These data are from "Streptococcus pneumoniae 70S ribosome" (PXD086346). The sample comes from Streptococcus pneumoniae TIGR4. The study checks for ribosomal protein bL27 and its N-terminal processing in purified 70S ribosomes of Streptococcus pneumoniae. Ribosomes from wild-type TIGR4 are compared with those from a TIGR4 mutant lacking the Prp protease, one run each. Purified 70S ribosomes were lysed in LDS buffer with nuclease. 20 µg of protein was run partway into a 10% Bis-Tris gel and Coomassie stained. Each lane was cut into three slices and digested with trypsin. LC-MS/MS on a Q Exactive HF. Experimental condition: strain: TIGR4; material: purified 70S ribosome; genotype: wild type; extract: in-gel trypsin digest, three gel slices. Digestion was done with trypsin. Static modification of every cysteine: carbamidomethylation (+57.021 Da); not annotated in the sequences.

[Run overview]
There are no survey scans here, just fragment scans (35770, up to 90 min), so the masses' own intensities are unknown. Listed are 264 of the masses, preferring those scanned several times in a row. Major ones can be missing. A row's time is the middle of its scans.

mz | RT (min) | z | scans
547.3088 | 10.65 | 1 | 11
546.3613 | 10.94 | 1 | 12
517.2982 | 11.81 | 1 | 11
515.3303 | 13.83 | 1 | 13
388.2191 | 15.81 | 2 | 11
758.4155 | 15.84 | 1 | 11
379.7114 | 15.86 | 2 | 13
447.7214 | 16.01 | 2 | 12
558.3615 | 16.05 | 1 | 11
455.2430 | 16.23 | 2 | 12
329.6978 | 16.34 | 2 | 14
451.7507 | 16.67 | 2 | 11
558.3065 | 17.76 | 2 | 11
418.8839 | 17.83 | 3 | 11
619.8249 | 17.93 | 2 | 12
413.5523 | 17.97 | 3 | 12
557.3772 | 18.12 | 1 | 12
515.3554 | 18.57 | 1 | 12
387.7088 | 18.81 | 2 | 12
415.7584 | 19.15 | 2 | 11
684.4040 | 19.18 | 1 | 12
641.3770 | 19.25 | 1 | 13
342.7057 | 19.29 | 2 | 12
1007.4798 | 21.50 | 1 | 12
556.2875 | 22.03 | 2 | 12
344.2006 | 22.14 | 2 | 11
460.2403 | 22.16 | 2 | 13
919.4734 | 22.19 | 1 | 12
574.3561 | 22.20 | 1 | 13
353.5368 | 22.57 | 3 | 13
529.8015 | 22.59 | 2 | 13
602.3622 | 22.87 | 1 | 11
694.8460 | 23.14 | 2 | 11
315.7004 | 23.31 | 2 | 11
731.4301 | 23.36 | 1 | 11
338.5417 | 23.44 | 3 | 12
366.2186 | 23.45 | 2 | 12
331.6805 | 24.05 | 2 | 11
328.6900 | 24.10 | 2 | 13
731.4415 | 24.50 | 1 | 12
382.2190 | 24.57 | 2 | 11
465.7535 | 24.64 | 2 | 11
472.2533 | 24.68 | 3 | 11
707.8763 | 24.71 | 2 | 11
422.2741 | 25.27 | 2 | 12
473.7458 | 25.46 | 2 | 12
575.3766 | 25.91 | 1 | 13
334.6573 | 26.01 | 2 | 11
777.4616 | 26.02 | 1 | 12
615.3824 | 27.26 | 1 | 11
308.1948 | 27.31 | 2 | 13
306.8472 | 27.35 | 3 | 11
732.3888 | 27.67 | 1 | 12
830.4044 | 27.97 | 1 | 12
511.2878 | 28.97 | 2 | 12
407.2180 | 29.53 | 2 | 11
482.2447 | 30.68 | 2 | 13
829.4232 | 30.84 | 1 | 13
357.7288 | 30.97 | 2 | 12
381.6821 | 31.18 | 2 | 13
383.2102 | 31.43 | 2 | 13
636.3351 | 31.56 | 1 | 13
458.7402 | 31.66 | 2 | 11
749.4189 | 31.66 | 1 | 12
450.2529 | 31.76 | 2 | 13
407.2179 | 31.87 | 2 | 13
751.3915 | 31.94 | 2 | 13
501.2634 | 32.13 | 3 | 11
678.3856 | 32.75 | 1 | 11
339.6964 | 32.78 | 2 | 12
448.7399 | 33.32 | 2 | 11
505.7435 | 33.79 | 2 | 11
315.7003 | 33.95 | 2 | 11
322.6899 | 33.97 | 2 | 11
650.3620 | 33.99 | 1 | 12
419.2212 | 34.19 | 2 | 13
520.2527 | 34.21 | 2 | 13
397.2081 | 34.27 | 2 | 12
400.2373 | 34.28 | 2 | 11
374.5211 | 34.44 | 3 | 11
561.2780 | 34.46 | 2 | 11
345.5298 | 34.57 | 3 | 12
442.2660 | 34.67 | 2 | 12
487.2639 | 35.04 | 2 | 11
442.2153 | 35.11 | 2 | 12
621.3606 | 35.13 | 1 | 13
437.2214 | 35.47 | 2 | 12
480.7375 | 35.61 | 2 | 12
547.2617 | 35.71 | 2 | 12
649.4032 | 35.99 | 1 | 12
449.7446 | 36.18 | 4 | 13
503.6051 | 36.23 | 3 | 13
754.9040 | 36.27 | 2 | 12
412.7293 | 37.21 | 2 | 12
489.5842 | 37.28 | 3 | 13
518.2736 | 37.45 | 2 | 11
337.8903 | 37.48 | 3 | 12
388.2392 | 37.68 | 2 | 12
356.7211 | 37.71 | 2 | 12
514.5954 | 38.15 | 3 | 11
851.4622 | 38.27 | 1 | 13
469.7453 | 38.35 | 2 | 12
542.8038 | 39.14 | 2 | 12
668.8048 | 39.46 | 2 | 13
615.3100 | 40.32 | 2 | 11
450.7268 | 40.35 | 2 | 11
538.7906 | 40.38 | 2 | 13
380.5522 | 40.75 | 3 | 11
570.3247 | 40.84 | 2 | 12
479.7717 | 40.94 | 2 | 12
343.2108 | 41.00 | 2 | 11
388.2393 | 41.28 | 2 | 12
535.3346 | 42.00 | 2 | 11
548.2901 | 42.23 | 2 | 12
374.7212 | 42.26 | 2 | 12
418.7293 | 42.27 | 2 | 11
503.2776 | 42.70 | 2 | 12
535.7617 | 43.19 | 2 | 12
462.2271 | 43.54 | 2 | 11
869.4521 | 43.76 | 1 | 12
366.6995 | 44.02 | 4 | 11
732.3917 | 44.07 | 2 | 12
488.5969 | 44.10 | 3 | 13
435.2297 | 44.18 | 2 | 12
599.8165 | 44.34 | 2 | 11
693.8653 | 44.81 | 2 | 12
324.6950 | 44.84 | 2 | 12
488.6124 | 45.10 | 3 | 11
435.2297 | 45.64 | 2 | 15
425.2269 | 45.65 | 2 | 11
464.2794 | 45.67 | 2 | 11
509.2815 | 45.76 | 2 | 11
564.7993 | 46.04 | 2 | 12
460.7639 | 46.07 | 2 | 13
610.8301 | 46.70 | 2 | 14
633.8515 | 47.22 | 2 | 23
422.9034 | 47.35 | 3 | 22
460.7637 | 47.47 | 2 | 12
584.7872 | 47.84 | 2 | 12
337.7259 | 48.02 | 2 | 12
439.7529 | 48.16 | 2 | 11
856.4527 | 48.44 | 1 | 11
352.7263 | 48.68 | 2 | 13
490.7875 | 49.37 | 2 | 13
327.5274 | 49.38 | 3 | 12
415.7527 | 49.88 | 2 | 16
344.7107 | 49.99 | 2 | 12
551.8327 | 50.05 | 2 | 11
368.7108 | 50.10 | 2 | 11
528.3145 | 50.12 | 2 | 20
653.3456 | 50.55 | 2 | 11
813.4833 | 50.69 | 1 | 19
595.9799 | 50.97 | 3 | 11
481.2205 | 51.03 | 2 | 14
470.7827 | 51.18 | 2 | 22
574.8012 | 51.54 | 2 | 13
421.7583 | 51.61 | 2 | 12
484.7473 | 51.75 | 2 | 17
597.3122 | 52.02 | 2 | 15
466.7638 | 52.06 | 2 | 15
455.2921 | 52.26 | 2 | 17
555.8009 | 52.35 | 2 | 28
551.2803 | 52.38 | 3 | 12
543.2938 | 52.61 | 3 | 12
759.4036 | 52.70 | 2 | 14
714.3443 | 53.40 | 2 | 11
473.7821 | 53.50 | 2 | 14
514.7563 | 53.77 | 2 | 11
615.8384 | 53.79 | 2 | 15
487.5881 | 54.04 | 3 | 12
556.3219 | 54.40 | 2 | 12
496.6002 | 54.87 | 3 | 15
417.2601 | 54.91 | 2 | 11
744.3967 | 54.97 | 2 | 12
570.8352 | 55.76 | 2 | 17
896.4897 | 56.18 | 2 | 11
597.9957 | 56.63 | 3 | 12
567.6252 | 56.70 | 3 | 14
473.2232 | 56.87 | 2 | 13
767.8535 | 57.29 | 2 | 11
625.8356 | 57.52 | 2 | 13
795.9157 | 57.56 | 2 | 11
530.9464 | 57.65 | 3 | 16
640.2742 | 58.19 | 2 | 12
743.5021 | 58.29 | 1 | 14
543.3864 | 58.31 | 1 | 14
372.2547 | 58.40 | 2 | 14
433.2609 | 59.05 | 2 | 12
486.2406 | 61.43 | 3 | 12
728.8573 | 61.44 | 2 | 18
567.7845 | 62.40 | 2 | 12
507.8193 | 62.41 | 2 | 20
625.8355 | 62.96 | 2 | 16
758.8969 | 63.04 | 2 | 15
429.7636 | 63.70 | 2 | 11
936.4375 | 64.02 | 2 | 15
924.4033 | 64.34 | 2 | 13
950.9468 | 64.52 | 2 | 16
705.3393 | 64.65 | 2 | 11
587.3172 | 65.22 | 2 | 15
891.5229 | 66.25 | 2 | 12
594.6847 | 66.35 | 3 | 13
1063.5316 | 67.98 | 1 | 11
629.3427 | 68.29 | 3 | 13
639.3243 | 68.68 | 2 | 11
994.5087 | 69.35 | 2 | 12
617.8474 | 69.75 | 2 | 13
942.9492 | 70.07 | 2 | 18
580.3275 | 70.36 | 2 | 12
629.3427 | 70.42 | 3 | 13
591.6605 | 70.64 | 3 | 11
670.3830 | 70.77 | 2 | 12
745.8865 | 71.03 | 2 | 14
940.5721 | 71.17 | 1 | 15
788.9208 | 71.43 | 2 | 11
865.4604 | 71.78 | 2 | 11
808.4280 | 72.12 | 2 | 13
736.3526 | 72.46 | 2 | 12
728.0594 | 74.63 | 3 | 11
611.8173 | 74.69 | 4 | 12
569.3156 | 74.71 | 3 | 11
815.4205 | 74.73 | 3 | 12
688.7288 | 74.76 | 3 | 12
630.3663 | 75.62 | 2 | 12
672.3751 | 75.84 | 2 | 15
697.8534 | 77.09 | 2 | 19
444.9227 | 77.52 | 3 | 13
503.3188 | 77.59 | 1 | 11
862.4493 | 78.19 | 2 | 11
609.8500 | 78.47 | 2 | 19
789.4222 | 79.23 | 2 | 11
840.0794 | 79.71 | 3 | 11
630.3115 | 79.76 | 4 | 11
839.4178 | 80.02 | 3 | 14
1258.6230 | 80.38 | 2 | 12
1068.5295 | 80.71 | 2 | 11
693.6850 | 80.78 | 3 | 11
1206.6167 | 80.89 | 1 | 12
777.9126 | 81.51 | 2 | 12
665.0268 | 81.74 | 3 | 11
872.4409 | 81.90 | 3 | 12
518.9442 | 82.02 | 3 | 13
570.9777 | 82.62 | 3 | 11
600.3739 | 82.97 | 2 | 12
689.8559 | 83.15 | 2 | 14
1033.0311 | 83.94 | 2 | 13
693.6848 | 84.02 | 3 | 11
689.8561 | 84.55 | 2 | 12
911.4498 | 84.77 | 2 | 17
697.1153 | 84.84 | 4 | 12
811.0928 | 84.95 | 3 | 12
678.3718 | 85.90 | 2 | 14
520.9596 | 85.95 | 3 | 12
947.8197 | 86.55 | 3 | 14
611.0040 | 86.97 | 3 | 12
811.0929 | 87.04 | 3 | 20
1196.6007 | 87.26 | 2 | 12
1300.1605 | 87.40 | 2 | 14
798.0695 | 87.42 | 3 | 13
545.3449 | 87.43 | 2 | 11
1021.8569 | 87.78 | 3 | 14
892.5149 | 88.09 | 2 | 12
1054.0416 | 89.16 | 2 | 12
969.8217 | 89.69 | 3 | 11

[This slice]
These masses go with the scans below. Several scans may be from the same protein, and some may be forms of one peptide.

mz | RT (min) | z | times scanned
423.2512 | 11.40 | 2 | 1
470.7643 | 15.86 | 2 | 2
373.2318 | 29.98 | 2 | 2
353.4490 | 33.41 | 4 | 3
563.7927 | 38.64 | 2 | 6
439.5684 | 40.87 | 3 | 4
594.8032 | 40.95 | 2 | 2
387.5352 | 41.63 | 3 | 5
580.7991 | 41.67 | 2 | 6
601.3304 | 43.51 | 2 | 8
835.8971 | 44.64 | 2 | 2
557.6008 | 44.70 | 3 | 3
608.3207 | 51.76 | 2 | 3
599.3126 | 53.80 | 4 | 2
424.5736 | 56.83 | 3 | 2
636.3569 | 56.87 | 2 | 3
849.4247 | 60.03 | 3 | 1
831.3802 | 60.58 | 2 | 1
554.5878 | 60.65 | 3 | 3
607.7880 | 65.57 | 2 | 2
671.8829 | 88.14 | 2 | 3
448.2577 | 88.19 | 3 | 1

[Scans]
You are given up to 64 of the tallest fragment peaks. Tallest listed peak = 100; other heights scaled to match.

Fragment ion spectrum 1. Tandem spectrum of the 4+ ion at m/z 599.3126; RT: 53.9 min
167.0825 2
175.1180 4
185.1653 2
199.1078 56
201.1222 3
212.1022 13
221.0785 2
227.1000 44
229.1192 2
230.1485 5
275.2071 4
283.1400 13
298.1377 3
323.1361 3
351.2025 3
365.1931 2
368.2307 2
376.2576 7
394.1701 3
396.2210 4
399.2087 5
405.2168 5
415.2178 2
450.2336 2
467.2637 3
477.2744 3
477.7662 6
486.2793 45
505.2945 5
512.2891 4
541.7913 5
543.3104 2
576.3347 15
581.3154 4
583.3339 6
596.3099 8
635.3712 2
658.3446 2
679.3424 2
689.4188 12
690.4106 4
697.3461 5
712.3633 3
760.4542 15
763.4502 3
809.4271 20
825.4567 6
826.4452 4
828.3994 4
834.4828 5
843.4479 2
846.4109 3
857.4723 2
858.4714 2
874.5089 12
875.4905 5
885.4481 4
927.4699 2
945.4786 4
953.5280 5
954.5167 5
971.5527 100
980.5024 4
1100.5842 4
Proposed sequence: VTVDKDSTVIVEGAGNPEAISHR - 90%
Fragment ions:
175.12  y1
201.12  b2
399.21  y3
405.22  y7^2
415.22  b4
512.29  y4
543.31  b5
583.33  y5
658.34  b6
712.36  y6
809.43  y7
828.40  b8-H2O
846.41  b8
927.47  b9-H2O
945.48  b9
980.50  y9

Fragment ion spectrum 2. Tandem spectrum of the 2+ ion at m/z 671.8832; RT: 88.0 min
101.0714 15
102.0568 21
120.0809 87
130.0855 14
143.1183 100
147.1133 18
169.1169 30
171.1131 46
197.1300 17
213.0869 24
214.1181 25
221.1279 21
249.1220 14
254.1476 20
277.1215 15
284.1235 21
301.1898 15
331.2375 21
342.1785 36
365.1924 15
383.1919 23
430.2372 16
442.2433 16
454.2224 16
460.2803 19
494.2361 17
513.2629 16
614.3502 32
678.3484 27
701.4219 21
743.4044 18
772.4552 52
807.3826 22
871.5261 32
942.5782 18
Proposed sequence: GIETAVAAAVEALK - 99%
Fragment ions:
102.06  imm E
130.09  y1-NH3
143.12  a2
147.11  y1
171.11  b2
214.12  internal AAA
331.24  y3
383.19  b4-H2O
454.22  b5-H2O
460.28  y4
701.42  y7
772.46  y8
871.53  y9
942.58  y10

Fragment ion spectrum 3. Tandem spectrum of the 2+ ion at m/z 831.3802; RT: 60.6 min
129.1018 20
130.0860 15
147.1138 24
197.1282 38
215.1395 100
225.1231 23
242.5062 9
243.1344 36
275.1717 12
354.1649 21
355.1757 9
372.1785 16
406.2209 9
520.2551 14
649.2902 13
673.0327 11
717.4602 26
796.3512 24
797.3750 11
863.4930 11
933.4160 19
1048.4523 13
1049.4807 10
Proposed sequence: EIELEDHFENMGAK - 99%
Fragment ions:
129.10  y1-H2O
130.09  y1-NH3
147.11  y1
215.14  a2
225.12  b2-H2O
243.13  b2
275.17  y3
354.16  b3-H2O
372.18  b3
520.26  y5
649.29  y6
796.35  y7
933.42  y8
1048.45  y9

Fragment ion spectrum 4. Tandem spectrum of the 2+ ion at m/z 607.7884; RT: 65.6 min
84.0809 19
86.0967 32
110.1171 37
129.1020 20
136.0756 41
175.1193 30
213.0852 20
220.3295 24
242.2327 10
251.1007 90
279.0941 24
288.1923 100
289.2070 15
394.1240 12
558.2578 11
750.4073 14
Proposed sequence: DYDATVFDIR - 90%
Fragment ions:
86.10  imm L/I
136.08  imm Y
175.12  y1
251.10  a2
279.09  b2
394.12  b3
750.41  y6

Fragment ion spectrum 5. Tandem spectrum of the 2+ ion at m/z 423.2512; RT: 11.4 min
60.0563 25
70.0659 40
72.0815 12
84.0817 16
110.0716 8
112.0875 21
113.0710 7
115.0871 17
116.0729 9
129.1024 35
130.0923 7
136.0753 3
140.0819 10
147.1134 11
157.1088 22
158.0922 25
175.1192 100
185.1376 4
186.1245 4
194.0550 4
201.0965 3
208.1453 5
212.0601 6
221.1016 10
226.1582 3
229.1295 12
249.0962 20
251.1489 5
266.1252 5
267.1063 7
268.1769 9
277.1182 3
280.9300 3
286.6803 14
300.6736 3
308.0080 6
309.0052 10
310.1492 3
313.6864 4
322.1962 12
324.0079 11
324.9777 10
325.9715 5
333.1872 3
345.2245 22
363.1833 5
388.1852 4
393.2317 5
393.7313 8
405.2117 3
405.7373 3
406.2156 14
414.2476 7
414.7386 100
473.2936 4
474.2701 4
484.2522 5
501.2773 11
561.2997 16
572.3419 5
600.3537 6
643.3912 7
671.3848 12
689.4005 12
Proposed sequence: RKSEVAR - 99%
Fragment ions:
72.08  imm V
84.08  imm K-NH3
112.09  imm R-NH3
157.11  y1-H2O
158.09  y1-NH3
175.12  y1
229.13  y2-NH3
268.18  b2-NH3
300.67  b5^2
345.22  y3
414.25  p-H2O^2
414.74  p-NH3^2
474.27  y4
484.25  b4-NH3
501.28  b4
561.30  y5
600.35  b5
643.39  a6
671.38  b6
689.40  y6

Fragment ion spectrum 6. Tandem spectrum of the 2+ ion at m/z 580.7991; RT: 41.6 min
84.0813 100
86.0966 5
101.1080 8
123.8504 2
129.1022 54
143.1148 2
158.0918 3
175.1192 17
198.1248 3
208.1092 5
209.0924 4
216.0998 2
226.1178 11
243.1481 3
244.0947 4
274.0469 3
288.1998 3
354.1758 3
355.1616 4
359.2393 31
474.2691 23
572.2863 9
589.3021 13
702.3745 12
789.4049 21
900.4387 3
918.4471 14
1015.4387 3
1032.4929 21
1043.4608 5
Proposed sequence: KNESLDDALR - 99%
Fragment ions:
84.08  imm K-NH3
86.10  imm L/I
101.11  a1
158.09  y1-NH3
175.12  y1
226.12  b2-NH3
243.15  b2
288.20  y2
354.18  b3-H2O
355.16  b3-NH3
359.24  y3
474.27  y4
572.29  p-NH3^2
589.30  y5
702.37  y6
789.40  y7
900.44  y8-H2O
918.45  y8
1032.49  y9

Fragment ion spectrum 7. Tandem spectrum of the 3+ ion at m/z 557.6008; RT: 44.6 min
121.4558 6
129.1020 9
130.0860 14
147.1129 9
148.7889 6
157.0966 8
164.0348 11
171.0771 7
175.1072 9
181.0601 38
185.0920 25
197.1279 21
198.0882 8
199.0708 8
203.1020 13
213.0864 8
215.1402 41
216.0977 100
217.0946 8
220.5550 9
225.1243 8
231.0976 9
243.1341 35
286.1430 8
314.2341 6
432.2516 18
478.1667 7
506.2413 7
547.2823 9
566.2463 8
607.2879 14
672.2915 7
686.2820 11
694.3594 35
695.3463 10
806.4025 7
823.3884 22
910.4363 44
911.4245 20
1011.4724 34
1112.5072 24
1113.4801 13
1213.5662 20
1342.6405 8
Proposed sequence: SQIETTTSEFDREK - 99%
Fragment ions:
129.10  y1-H2O
130.09  y1-NH3
147.11  y1
175.11  internal TT-CO
185.09  internal TT-H2O
198.09  b2-H2O
199.07  b2-NH3
203.10  internal TT
213.09  internal ET-H2O
215.14  internal IE-CO
216.10  b2
225.12  internal IE-H2O
231.10  internal ET
243.13  internal IE
432.25  y3
506.24  y8^2
547.28  y4
607.29  y10^2
694.36  y5
823.39  y6
910.44  y7
1011.47  y8
1112.51  y9
1213.57  y10

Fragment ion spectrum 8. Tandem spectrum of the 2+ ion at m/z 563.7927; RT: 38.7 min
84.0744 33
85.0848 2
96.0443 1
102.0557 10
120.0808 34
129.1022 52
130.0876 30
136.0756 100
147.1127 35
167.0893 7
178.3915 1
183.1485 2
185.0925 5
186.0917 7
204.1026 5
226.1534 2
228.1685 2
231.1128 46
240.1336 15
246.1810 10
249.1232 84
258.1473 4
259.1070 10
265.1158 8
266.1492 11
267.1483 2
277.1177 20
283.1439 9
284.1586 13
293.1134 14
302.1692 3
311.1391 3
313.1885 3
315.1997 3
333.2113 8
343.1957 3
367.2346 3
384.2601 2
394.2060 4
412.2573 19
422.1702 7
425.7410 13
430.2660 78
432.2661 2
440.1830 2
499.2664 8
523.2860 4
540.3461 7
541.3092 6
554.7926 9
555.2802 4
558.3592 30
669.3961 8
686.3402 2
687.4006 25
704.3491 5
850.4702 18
Proposed sequence: EFYEKPSVK - 99%
Fragment ions:
102.06  a1
120.08  imm F
129.10  y1-H2O
130.09  y1-NH3
136.08  imm Y
147.11  y1
185.09  internal PS
226.15  internal KP
228.17  y2-H2O
246.18  y2
249.12  a2
259.11  b2-H2O
265.12  internal YE-CO
266.15  internal PSV-H2O
277.12  b2
283.14  internal FY-CO
284.16  internal PSV
293.11  internal YE
311.14  internal FY
313.19  internal KPS
315.20  y3-H2O
333.21  y3
412.26  y4-H2O
422.17  b3-H2O
425.74  y7^2
430.27  y4
440.18  b3
499.27  y8^2
540.35  y5-H2O
554.79  p-H2O^2
555.28  p-NH3^2
558.36  y5
669.40  y6-H2O
687.40  y6
850.47  y7

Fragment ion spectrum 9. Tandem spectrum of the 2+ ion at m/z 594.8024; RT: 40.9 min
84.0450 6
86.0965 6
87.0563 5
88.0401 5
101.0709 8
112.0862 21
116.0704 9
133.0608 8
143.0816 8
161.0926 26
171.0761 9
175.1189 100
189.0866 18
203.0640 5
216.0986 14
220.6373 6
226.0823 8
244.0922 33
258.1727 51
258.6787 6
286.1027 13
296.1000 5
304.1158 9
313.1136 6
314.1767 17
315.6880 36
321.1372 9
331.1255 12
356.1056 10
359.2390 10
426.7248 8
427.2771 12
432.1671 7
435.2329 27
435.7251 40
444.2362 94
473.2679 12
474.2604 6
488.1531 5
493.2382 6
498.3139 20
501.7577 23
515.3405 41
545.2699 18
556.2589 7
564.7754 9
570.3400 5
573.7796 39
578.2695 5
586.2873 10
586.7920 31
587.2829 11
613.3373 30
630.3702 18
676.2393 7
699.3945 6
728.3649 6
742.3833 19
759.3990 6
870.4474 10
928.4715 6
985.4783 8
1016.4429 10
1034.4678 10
Proposed sequence: NESLDDALRR - 99%
Fragment ions:
84.05  imm E-H2O
86.10  imm L/I
87.06  a1
88.04  imm D
112.09  imm R-NH3
175.12  y1
216.10  a2
226.08  b2-H2O
244.09  b2
313.11  b3-H2O
315.69  y5^2
331.13  b3
427.28  y3-NH3
498.31  y4-NH3
515.34  y4
586.29  p-NH3^2
613.34  y5-NH3
630.37  y5
728.36  y6-NH3

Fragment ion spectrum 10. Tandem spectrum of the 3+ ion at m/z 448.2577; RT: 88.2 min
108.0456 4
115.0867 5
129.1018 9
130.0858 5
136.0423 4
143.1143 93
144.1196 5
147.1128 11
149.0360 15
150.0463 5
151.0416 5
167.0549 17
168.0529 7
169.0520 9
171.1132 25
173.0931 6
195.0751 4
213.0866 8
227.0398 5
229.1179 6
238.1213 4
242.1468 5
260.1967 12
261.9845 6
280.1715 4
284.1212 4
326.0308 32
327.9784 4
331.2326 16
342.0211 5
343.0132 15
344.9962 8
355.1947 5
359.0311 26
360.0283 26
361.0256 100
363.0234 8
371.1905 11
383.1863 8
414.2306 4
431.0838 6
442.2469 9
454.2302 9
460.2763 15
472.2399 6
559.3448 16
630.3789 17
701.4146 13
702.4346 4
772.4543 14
Same neutral mass as scan 2, at another charge and at about the same time. The peaks in common include that scan's b2, y1, y3, y4, y7 and y8.
Proposed sequence: GIETAVAAAVEALK - 99%
Fragment ions:
129.10  y1-H2O
130.09  y1-NH3
147.11  y1
171.11  b2
260.20  y2
280.17  y5^2
331.23  y3
371.19  internal AAVE
383.19  b4-H2O
454.23  b5-H2O
460.28  y4
472.24  b5
559.34  y5
630.38  y6
701.41  y7
772.45  y8

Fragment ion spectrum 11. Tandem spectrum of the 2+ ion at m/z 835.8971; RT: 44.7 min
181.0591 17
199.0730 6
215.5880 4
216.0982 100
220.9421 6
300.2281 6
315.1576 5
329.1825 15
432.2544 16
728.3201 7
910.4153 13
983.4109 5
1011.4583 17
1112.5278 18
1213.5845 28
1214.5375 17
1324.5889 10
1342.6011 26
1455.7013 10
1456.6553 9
Same neutral mass as scan 7, at another charge and at about the same time. The peaks in common include that scan's b2, y3, y7, y8, y9 and y10.
Proposed sequence: SQIETTTSEFDREK - 99%
Fragment ions:
199.07  b2-NH3
216.10  b2
329.18  b3
432.25  y3
910.42  y7
1011.46  y8
1112.53  y9
1213.58  y10
1324.59  y11-H2O
1342.60  y11
1455.70  y12

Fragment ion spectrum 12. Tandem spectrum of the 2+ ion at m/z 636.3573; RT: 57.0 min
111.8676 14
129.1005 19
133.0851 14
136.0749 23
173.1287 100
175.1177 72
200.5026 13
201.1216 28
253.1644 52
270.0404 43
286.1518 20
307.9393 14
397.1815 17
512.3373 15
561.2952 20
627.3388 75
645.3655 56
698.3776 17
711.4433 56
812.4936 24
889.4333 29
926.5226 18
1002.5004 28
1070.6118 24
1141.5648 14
Proposed sequence: LRIEDALNATR - 90%
Fragment ions:
175.12  y1
253.16  b2-NH3
627.34  b5
645.37  y6
698.38  b6
889.43  y8
1002.50  y9

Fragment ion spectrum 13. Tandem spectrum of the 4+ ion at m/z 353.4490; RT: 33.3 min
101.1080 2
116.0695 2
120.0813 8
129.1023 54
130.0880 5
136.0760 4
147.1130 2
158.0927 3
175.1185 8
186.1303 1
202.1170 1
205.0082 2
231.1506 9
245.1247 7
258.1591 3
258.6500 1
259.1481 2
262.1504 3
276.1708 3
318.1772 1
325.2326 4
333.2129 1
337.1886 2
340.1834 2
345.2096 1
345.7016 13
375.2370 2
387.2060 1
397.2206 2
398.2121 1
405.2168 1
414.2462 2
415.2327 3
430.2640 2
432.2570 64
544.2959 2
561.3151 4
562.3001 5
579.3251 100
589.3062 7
Relative to scan 8, the neutral mass is about 284.20 Da heavier. The peaks in common include scan 8's y1, y3 and y4. Moved by the same mass: that scan's b2 to 561.32 (b4 here).
Proposed sequence: KREFYEKPSVK - 90%
Fragment ions:
101.11  a1
120.08  imm F
129.10  y1-H2O
130.09  y1-NH3
136.08  imm Y
147.11  y1
333.21  y3
397.22  b3-NH3
414.25  b3
430.26  y4
561.32  b4

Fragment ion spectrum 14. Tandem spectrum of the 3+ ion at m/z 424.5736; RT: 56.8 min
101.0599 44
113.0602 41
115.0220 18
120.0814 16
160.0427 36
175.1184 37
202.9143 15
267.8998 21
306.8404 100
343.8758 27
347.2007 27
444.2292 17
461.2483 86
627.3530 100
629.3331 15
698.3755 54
The same neutral mass as scan 12, in a different charge state and at about the same time. The peaks in common include scan 12's b5, b6 and y1.
Proposed sequence: LRIEDALNATR - 99%
Fragment ions:
175.12  y1
347.20  y3
461.25  y4
627.35  b5
698.38  b6

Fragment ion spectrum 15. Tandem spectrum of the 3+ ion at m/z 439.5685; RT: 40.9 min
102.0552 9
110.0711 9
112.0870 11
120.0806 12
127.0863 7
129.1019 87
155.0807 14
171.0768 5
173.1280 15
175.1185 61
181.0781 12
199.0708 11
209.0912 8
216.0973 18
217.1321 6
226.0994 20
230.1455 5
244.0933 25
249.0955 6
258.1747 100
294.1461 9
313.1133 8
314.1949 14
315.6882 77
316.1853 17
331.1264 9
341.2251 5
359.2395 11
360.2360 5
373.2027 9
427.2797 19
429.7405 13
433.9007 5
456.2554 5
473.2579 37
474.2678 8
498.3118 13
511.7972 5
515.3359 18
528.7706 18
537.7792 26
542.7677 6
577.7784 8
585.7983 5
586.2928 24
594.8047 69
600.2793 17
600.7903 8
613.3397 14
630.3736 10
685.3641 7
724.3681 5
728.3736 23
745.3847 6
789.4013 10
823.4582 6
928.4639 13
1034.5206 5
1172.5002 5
Relative to scan 9, the neutral mass is about 128.09 Da heavier. Recurring here: scan 9's y1, y4, y5 and y5^2.
Proposed sequence: KNESLDDALRR - 99%
Fragment ions:
102.06  imm E
112.09  imm R-NH3
175.12  y1
216.10  internal NE-CO
244.09  internal NE
258.17  y4^2
313.11  internal NES-H2O
314.19  y2-NH3
315.69  y5^2
331.13  internal NES
373.20  y6^2
427.28  y3-NH3
429.74  y7^2
433.90  p-NH3^3
456.26  internal DALR
473.26  y8^2
498.31  y4-NH3
515.34  y4
528.77  y9-H2O^2
537.78  y9^2
585.80  y10-H2O^2
586.29  y10-NH3^2
594.80  y10^2
613.34  y5-NH3
630.37  y5
728.37  y6-NH3
745.38  y6

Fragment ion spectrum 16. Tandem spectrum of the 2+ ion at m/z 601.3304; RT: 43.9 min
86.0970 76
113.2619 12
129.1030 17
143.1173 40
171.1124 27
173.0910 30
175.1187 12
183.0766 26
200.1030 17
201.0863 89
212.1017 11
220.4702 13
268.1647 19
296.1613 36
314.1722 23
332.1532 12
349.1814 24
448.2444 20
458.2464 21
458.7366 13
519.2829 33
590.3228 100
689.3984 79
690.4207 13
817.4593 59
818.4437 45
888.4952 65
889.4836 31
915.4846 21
Proposed sequence: EAIAQVAAVSSR - 99%
Fragment ions:
86.10  imm L/I
143.12  internal VA-CO
171.11  internal VA
173.09  a2
175.12  y1
183.08  b2-H2O
200.10  internal AQ
201.09  b2
296.16  b3-H2O
314.17  b3
332.15  y3-NH3
349.18  y3
448.24  y4
519.28  y5
590.32  y6
689.40  y7
817.46  y8
888.50  y9

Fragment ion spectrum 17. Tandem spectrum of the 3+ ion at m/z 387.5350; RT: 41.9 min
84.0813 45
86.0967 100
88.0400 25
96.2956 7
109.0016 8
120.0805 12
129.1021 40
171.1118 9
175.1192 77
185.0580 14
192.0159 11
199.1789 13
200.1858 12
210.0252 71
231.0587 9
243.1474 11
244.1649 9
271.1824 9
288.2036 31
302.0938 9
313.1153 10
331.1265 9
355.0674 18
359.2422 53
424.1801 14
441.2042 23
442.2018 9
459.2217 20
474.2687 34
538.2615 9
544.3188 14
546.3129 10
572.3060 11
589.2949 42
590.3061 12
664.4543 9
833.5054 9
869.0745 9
The same neutral mass as scan 6, in a different charge state and at about the same time. Recurring here: scan 6's b2, y1, y2, y3, y4 and y5.
Proposed sequence: KNESLDDALR - 99%
Fragment ions:
84.08  imm K-NH3
86.10  imm L/I
88.04  imm D
175.12  y1
243.15  b2
288.20  y2
313.12  internal NES-H2O
331.13  internal NES
359.24  y3
459.22  b4
474.27  y4
572.31  b5
589.29  y5

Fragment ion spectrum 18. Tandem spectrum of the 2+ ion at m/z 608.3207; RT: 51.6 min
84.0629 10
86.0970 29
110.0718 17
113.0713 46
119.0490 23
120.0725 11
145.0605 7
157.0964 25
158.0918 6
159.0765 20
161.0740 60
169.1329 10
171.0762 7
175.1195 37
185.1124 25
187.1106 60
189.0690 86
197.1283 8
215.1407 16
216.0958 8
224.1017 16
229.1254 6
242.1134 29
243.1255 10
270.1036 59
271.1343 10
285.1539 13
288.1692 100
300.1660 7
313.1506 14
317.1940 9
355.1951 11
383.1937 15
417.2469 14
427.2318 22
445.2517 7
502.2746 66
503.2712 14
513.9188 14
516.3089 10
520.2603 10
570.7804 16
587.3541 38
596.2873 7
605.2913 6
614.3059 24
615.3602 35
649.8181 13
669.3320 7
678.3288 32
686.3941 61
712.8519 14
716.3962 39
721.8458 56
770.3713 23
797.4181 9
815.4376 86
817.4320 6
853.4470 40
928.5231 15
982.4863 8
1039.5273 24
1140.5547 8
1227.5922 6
Proposed sequence: DATIEALGQAAR - 99%
Fragment ions:
86.10  imm L/I
158.09  y1-NH3
159.08  a2
175.12  y1
300.17  y3-NH3
317.19  y3
383.19  b4-H2O
445.25  y4
502.27  y5
615.36  y6
686.39  y7
815.44  y8
928.52  y9

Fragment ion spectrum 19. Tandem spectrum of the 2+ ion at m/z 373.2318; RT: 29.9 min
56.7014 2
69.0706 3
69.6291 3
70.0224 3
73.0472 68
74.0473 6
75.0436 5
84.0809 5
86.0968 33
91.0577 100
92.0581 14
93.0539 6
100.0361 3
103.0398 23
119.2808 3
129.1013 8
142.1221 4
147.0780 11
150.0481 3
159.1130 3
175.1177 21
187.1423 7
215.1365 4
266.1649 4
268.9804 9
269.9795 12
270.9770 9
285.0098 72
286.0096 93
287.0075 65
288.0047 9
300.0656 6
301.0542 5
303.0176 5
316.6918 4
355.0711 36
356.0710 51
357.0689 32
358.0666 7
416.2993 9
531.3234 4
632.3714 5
Proposed sequence: LTVSGLR - 85%
Fragment ions:
86.10  imm L/I
175.12  y1
187.14  a2
215.14  b2
266.16  y5^2
316.69  y6^2
531.32  y5
632.37  y6

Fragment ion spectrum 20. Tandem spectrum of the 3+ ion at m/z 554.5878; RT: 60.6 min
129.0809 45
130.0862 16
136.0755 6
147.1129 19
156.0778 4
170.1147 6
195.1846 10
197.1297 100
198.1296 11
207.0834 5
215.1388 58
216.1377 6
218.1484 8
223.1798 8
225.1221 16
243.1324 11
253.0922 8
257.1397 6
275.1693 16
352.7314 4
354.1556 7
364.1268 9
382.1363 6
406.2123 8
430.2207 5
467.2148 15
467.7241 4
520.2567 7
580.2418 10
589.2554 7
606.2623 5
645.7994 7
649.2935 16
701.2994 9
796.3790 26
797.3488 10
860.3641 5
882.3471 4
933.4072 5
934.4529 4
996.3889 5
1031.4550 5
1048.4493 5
Same neutral mass as scan 3, in a different charge state and at about the same time. Recurring here: scan 3's b2, y1, y3, y5, y6, y8 and y9.
Proposed sequence: EIELEDHFENMGAK - 99%
Fragment ions:
130.09  y1-NH3
147.11  y1
215.14  a2
218.15  y2
225.12  b2-H2O
243.13  b2
253.09  internal DH
275.17  y3
364.13  internal EDH-H2O
382.14  internal EDH
406.21  y4
467.21  y8^2
520.26  y5
580.24  y10-H2O^2
589.26  y10^2
645.80  y11^2
649.29  y6
701.30  y12-H2O^2
796.38  y7
933.41  y8
1048.45  y9

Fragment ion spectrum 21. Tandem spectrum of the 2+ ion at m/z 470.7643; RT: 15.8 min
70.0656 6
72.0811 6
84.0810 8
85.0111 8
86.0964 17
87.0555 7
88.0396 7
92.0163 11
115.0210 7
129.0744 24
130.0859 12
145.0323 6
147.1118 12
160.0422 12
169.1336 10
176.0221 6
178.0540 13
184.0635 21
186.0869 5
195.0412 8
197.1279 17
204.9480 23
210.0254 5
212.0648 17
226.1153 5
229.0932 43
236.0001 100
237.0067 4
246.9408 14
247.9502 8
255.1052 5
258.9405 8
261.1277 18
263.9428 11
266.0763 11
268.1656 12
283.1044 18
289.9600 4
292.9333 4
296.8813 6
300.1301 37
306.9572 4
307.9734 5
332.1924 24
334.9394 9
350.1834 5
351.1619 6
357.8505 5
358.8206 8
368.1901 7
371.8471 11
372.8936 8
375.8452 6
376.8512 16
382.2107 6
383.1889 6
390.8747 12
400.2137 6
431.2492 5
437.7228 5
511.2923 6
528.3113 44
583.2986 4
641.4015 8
Proposed sequence: NNAIPVANK - 99%
Fragment ions:
70.07  imm P
72.08  imm V
84.08  imm K-NH3
86.10  imm L/I
87.06  a1
130.09  y1-NH3
147.11  y1
212.06  b2-NH3
229.09  b2
268.17  internal PVA
283.10  b3-NH3
300.13  b3
332.19  y3
382.21  internal PVAN
511.29  y5-NH3
528.31  y5
641.40  y6

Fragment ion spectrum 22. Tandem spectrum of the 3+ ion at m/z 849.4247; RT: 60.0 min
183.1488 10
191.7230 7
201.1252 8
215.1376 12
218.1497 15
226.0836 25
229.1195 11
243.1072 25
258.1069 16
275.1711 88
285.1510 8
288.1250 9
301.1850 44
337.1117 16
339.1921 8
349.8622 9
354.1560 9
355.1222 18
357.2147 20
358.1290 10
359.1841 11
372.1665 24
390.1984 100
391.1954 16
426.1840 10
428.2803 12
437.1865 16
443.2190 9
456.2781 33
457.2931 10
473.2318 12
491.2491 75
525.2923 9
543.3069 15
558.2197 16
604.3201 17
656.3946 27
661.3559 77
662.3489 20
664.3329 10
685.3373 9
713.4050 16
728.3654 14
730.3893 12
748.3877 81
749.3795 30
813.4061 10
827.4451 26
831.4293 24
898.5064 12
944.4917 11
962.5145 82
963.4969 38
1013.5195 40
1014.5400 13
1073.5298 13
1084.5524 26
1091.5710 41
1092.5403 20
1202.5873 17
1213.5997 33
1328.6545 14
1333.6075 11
Proposed sequence: KVEVTLGNADADNQEITSGLTDGAK - 99%
Fragment ions:
201.13  y2-NH3
215.14  internal TL
218.15  y2
229.12  internal VE
243.11  internal NQ
258.11  internal QE
275.17  y3
357.21  b3
390.20  y4
456.28  b4
473.23  y5-H2O
491.25  y5
604.32  y6
661.36  y7
664.33  b13^2
728.37  b14^2
748.39  y8
831.43  y9-H2O
944.49  y10-H2O
962.51  y10
1073.53  y11-H2O
1091.57  y11
1202.59  y12-NH3
1213.60  b12

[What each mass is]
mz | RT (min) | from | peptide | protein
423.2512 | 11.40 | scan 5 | RKSEVAR | rpsU
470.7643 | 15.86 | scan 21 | NNAIPVANK | groEL
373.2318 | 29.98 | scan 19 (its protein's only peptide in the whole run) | LTVSGLR | Uncharacterized protein (A0A4J1WQH8) (rests on one peptide)
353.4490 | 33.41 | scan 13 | KREFYEKPSVK | rpsU
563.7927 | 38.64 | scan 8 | EFYEKPSVK | rpsU
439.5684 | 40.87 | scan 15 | KNESLDDALRR | rpsU
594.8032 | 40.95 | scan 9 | NESLDDALRR | rpsU
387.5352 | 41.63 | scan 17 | KNESLDDALR | rpsU
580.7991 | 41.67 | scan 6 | KNESLDDALR | rpsU
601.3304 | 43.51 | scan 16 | EAIAQVAAVSSR | groEL
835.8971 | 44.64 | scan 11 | SQIETTTSEFDREK | groEL
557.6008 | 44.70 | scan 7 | SQIETTTSEFDREK | groEL
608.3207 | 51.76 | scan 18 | DATIEALGQAAR | groEL
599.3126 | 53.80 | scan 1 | VTVDKDSTVIVEGAGNPEAISHR | groEL
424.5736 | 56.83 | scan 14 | LRIEDALNATR | groEL
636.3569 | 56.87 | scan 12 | LRIEDALNATR | groEL
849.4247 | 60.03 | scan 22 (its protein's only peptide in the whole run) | KVEVTLGNADADNQEITSGLTDGAK | Efflux transporter periplasmic adaptor subunit (A0A6I3U8N0) (rests on one peptide)
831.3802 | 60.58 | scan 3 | EIELEDHFENMGAK | groEL
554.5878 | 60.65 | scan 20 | EIELEDHFENMGAK | groEL
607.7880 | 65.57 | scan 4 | DYDATVFDIR | cbpE
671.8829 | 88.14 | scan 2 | GIETAVAAAVEALK | groEL
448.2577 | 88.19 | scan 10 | GIETAVAAAVEALK | groEL

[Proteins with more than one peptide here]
- Scans 1, 2, 3, 7, 10, 11, 12, 14, 16, 18, 20 and 21: 8 peptides of Chaperonin GroEL (groEL, P0A335). These scans cover residues 58-71, 118-152, 309-343, 349-362 and 392-402 of its 540 residues.
- Scans 5, 6, 8, 9, 13, 15 and 17: 6 peptides of Small ribosomal subunit protein bS21 (rpsU, P66524). These scans cover residues 8-18, 34-44 and 47-53 of its 58 residues.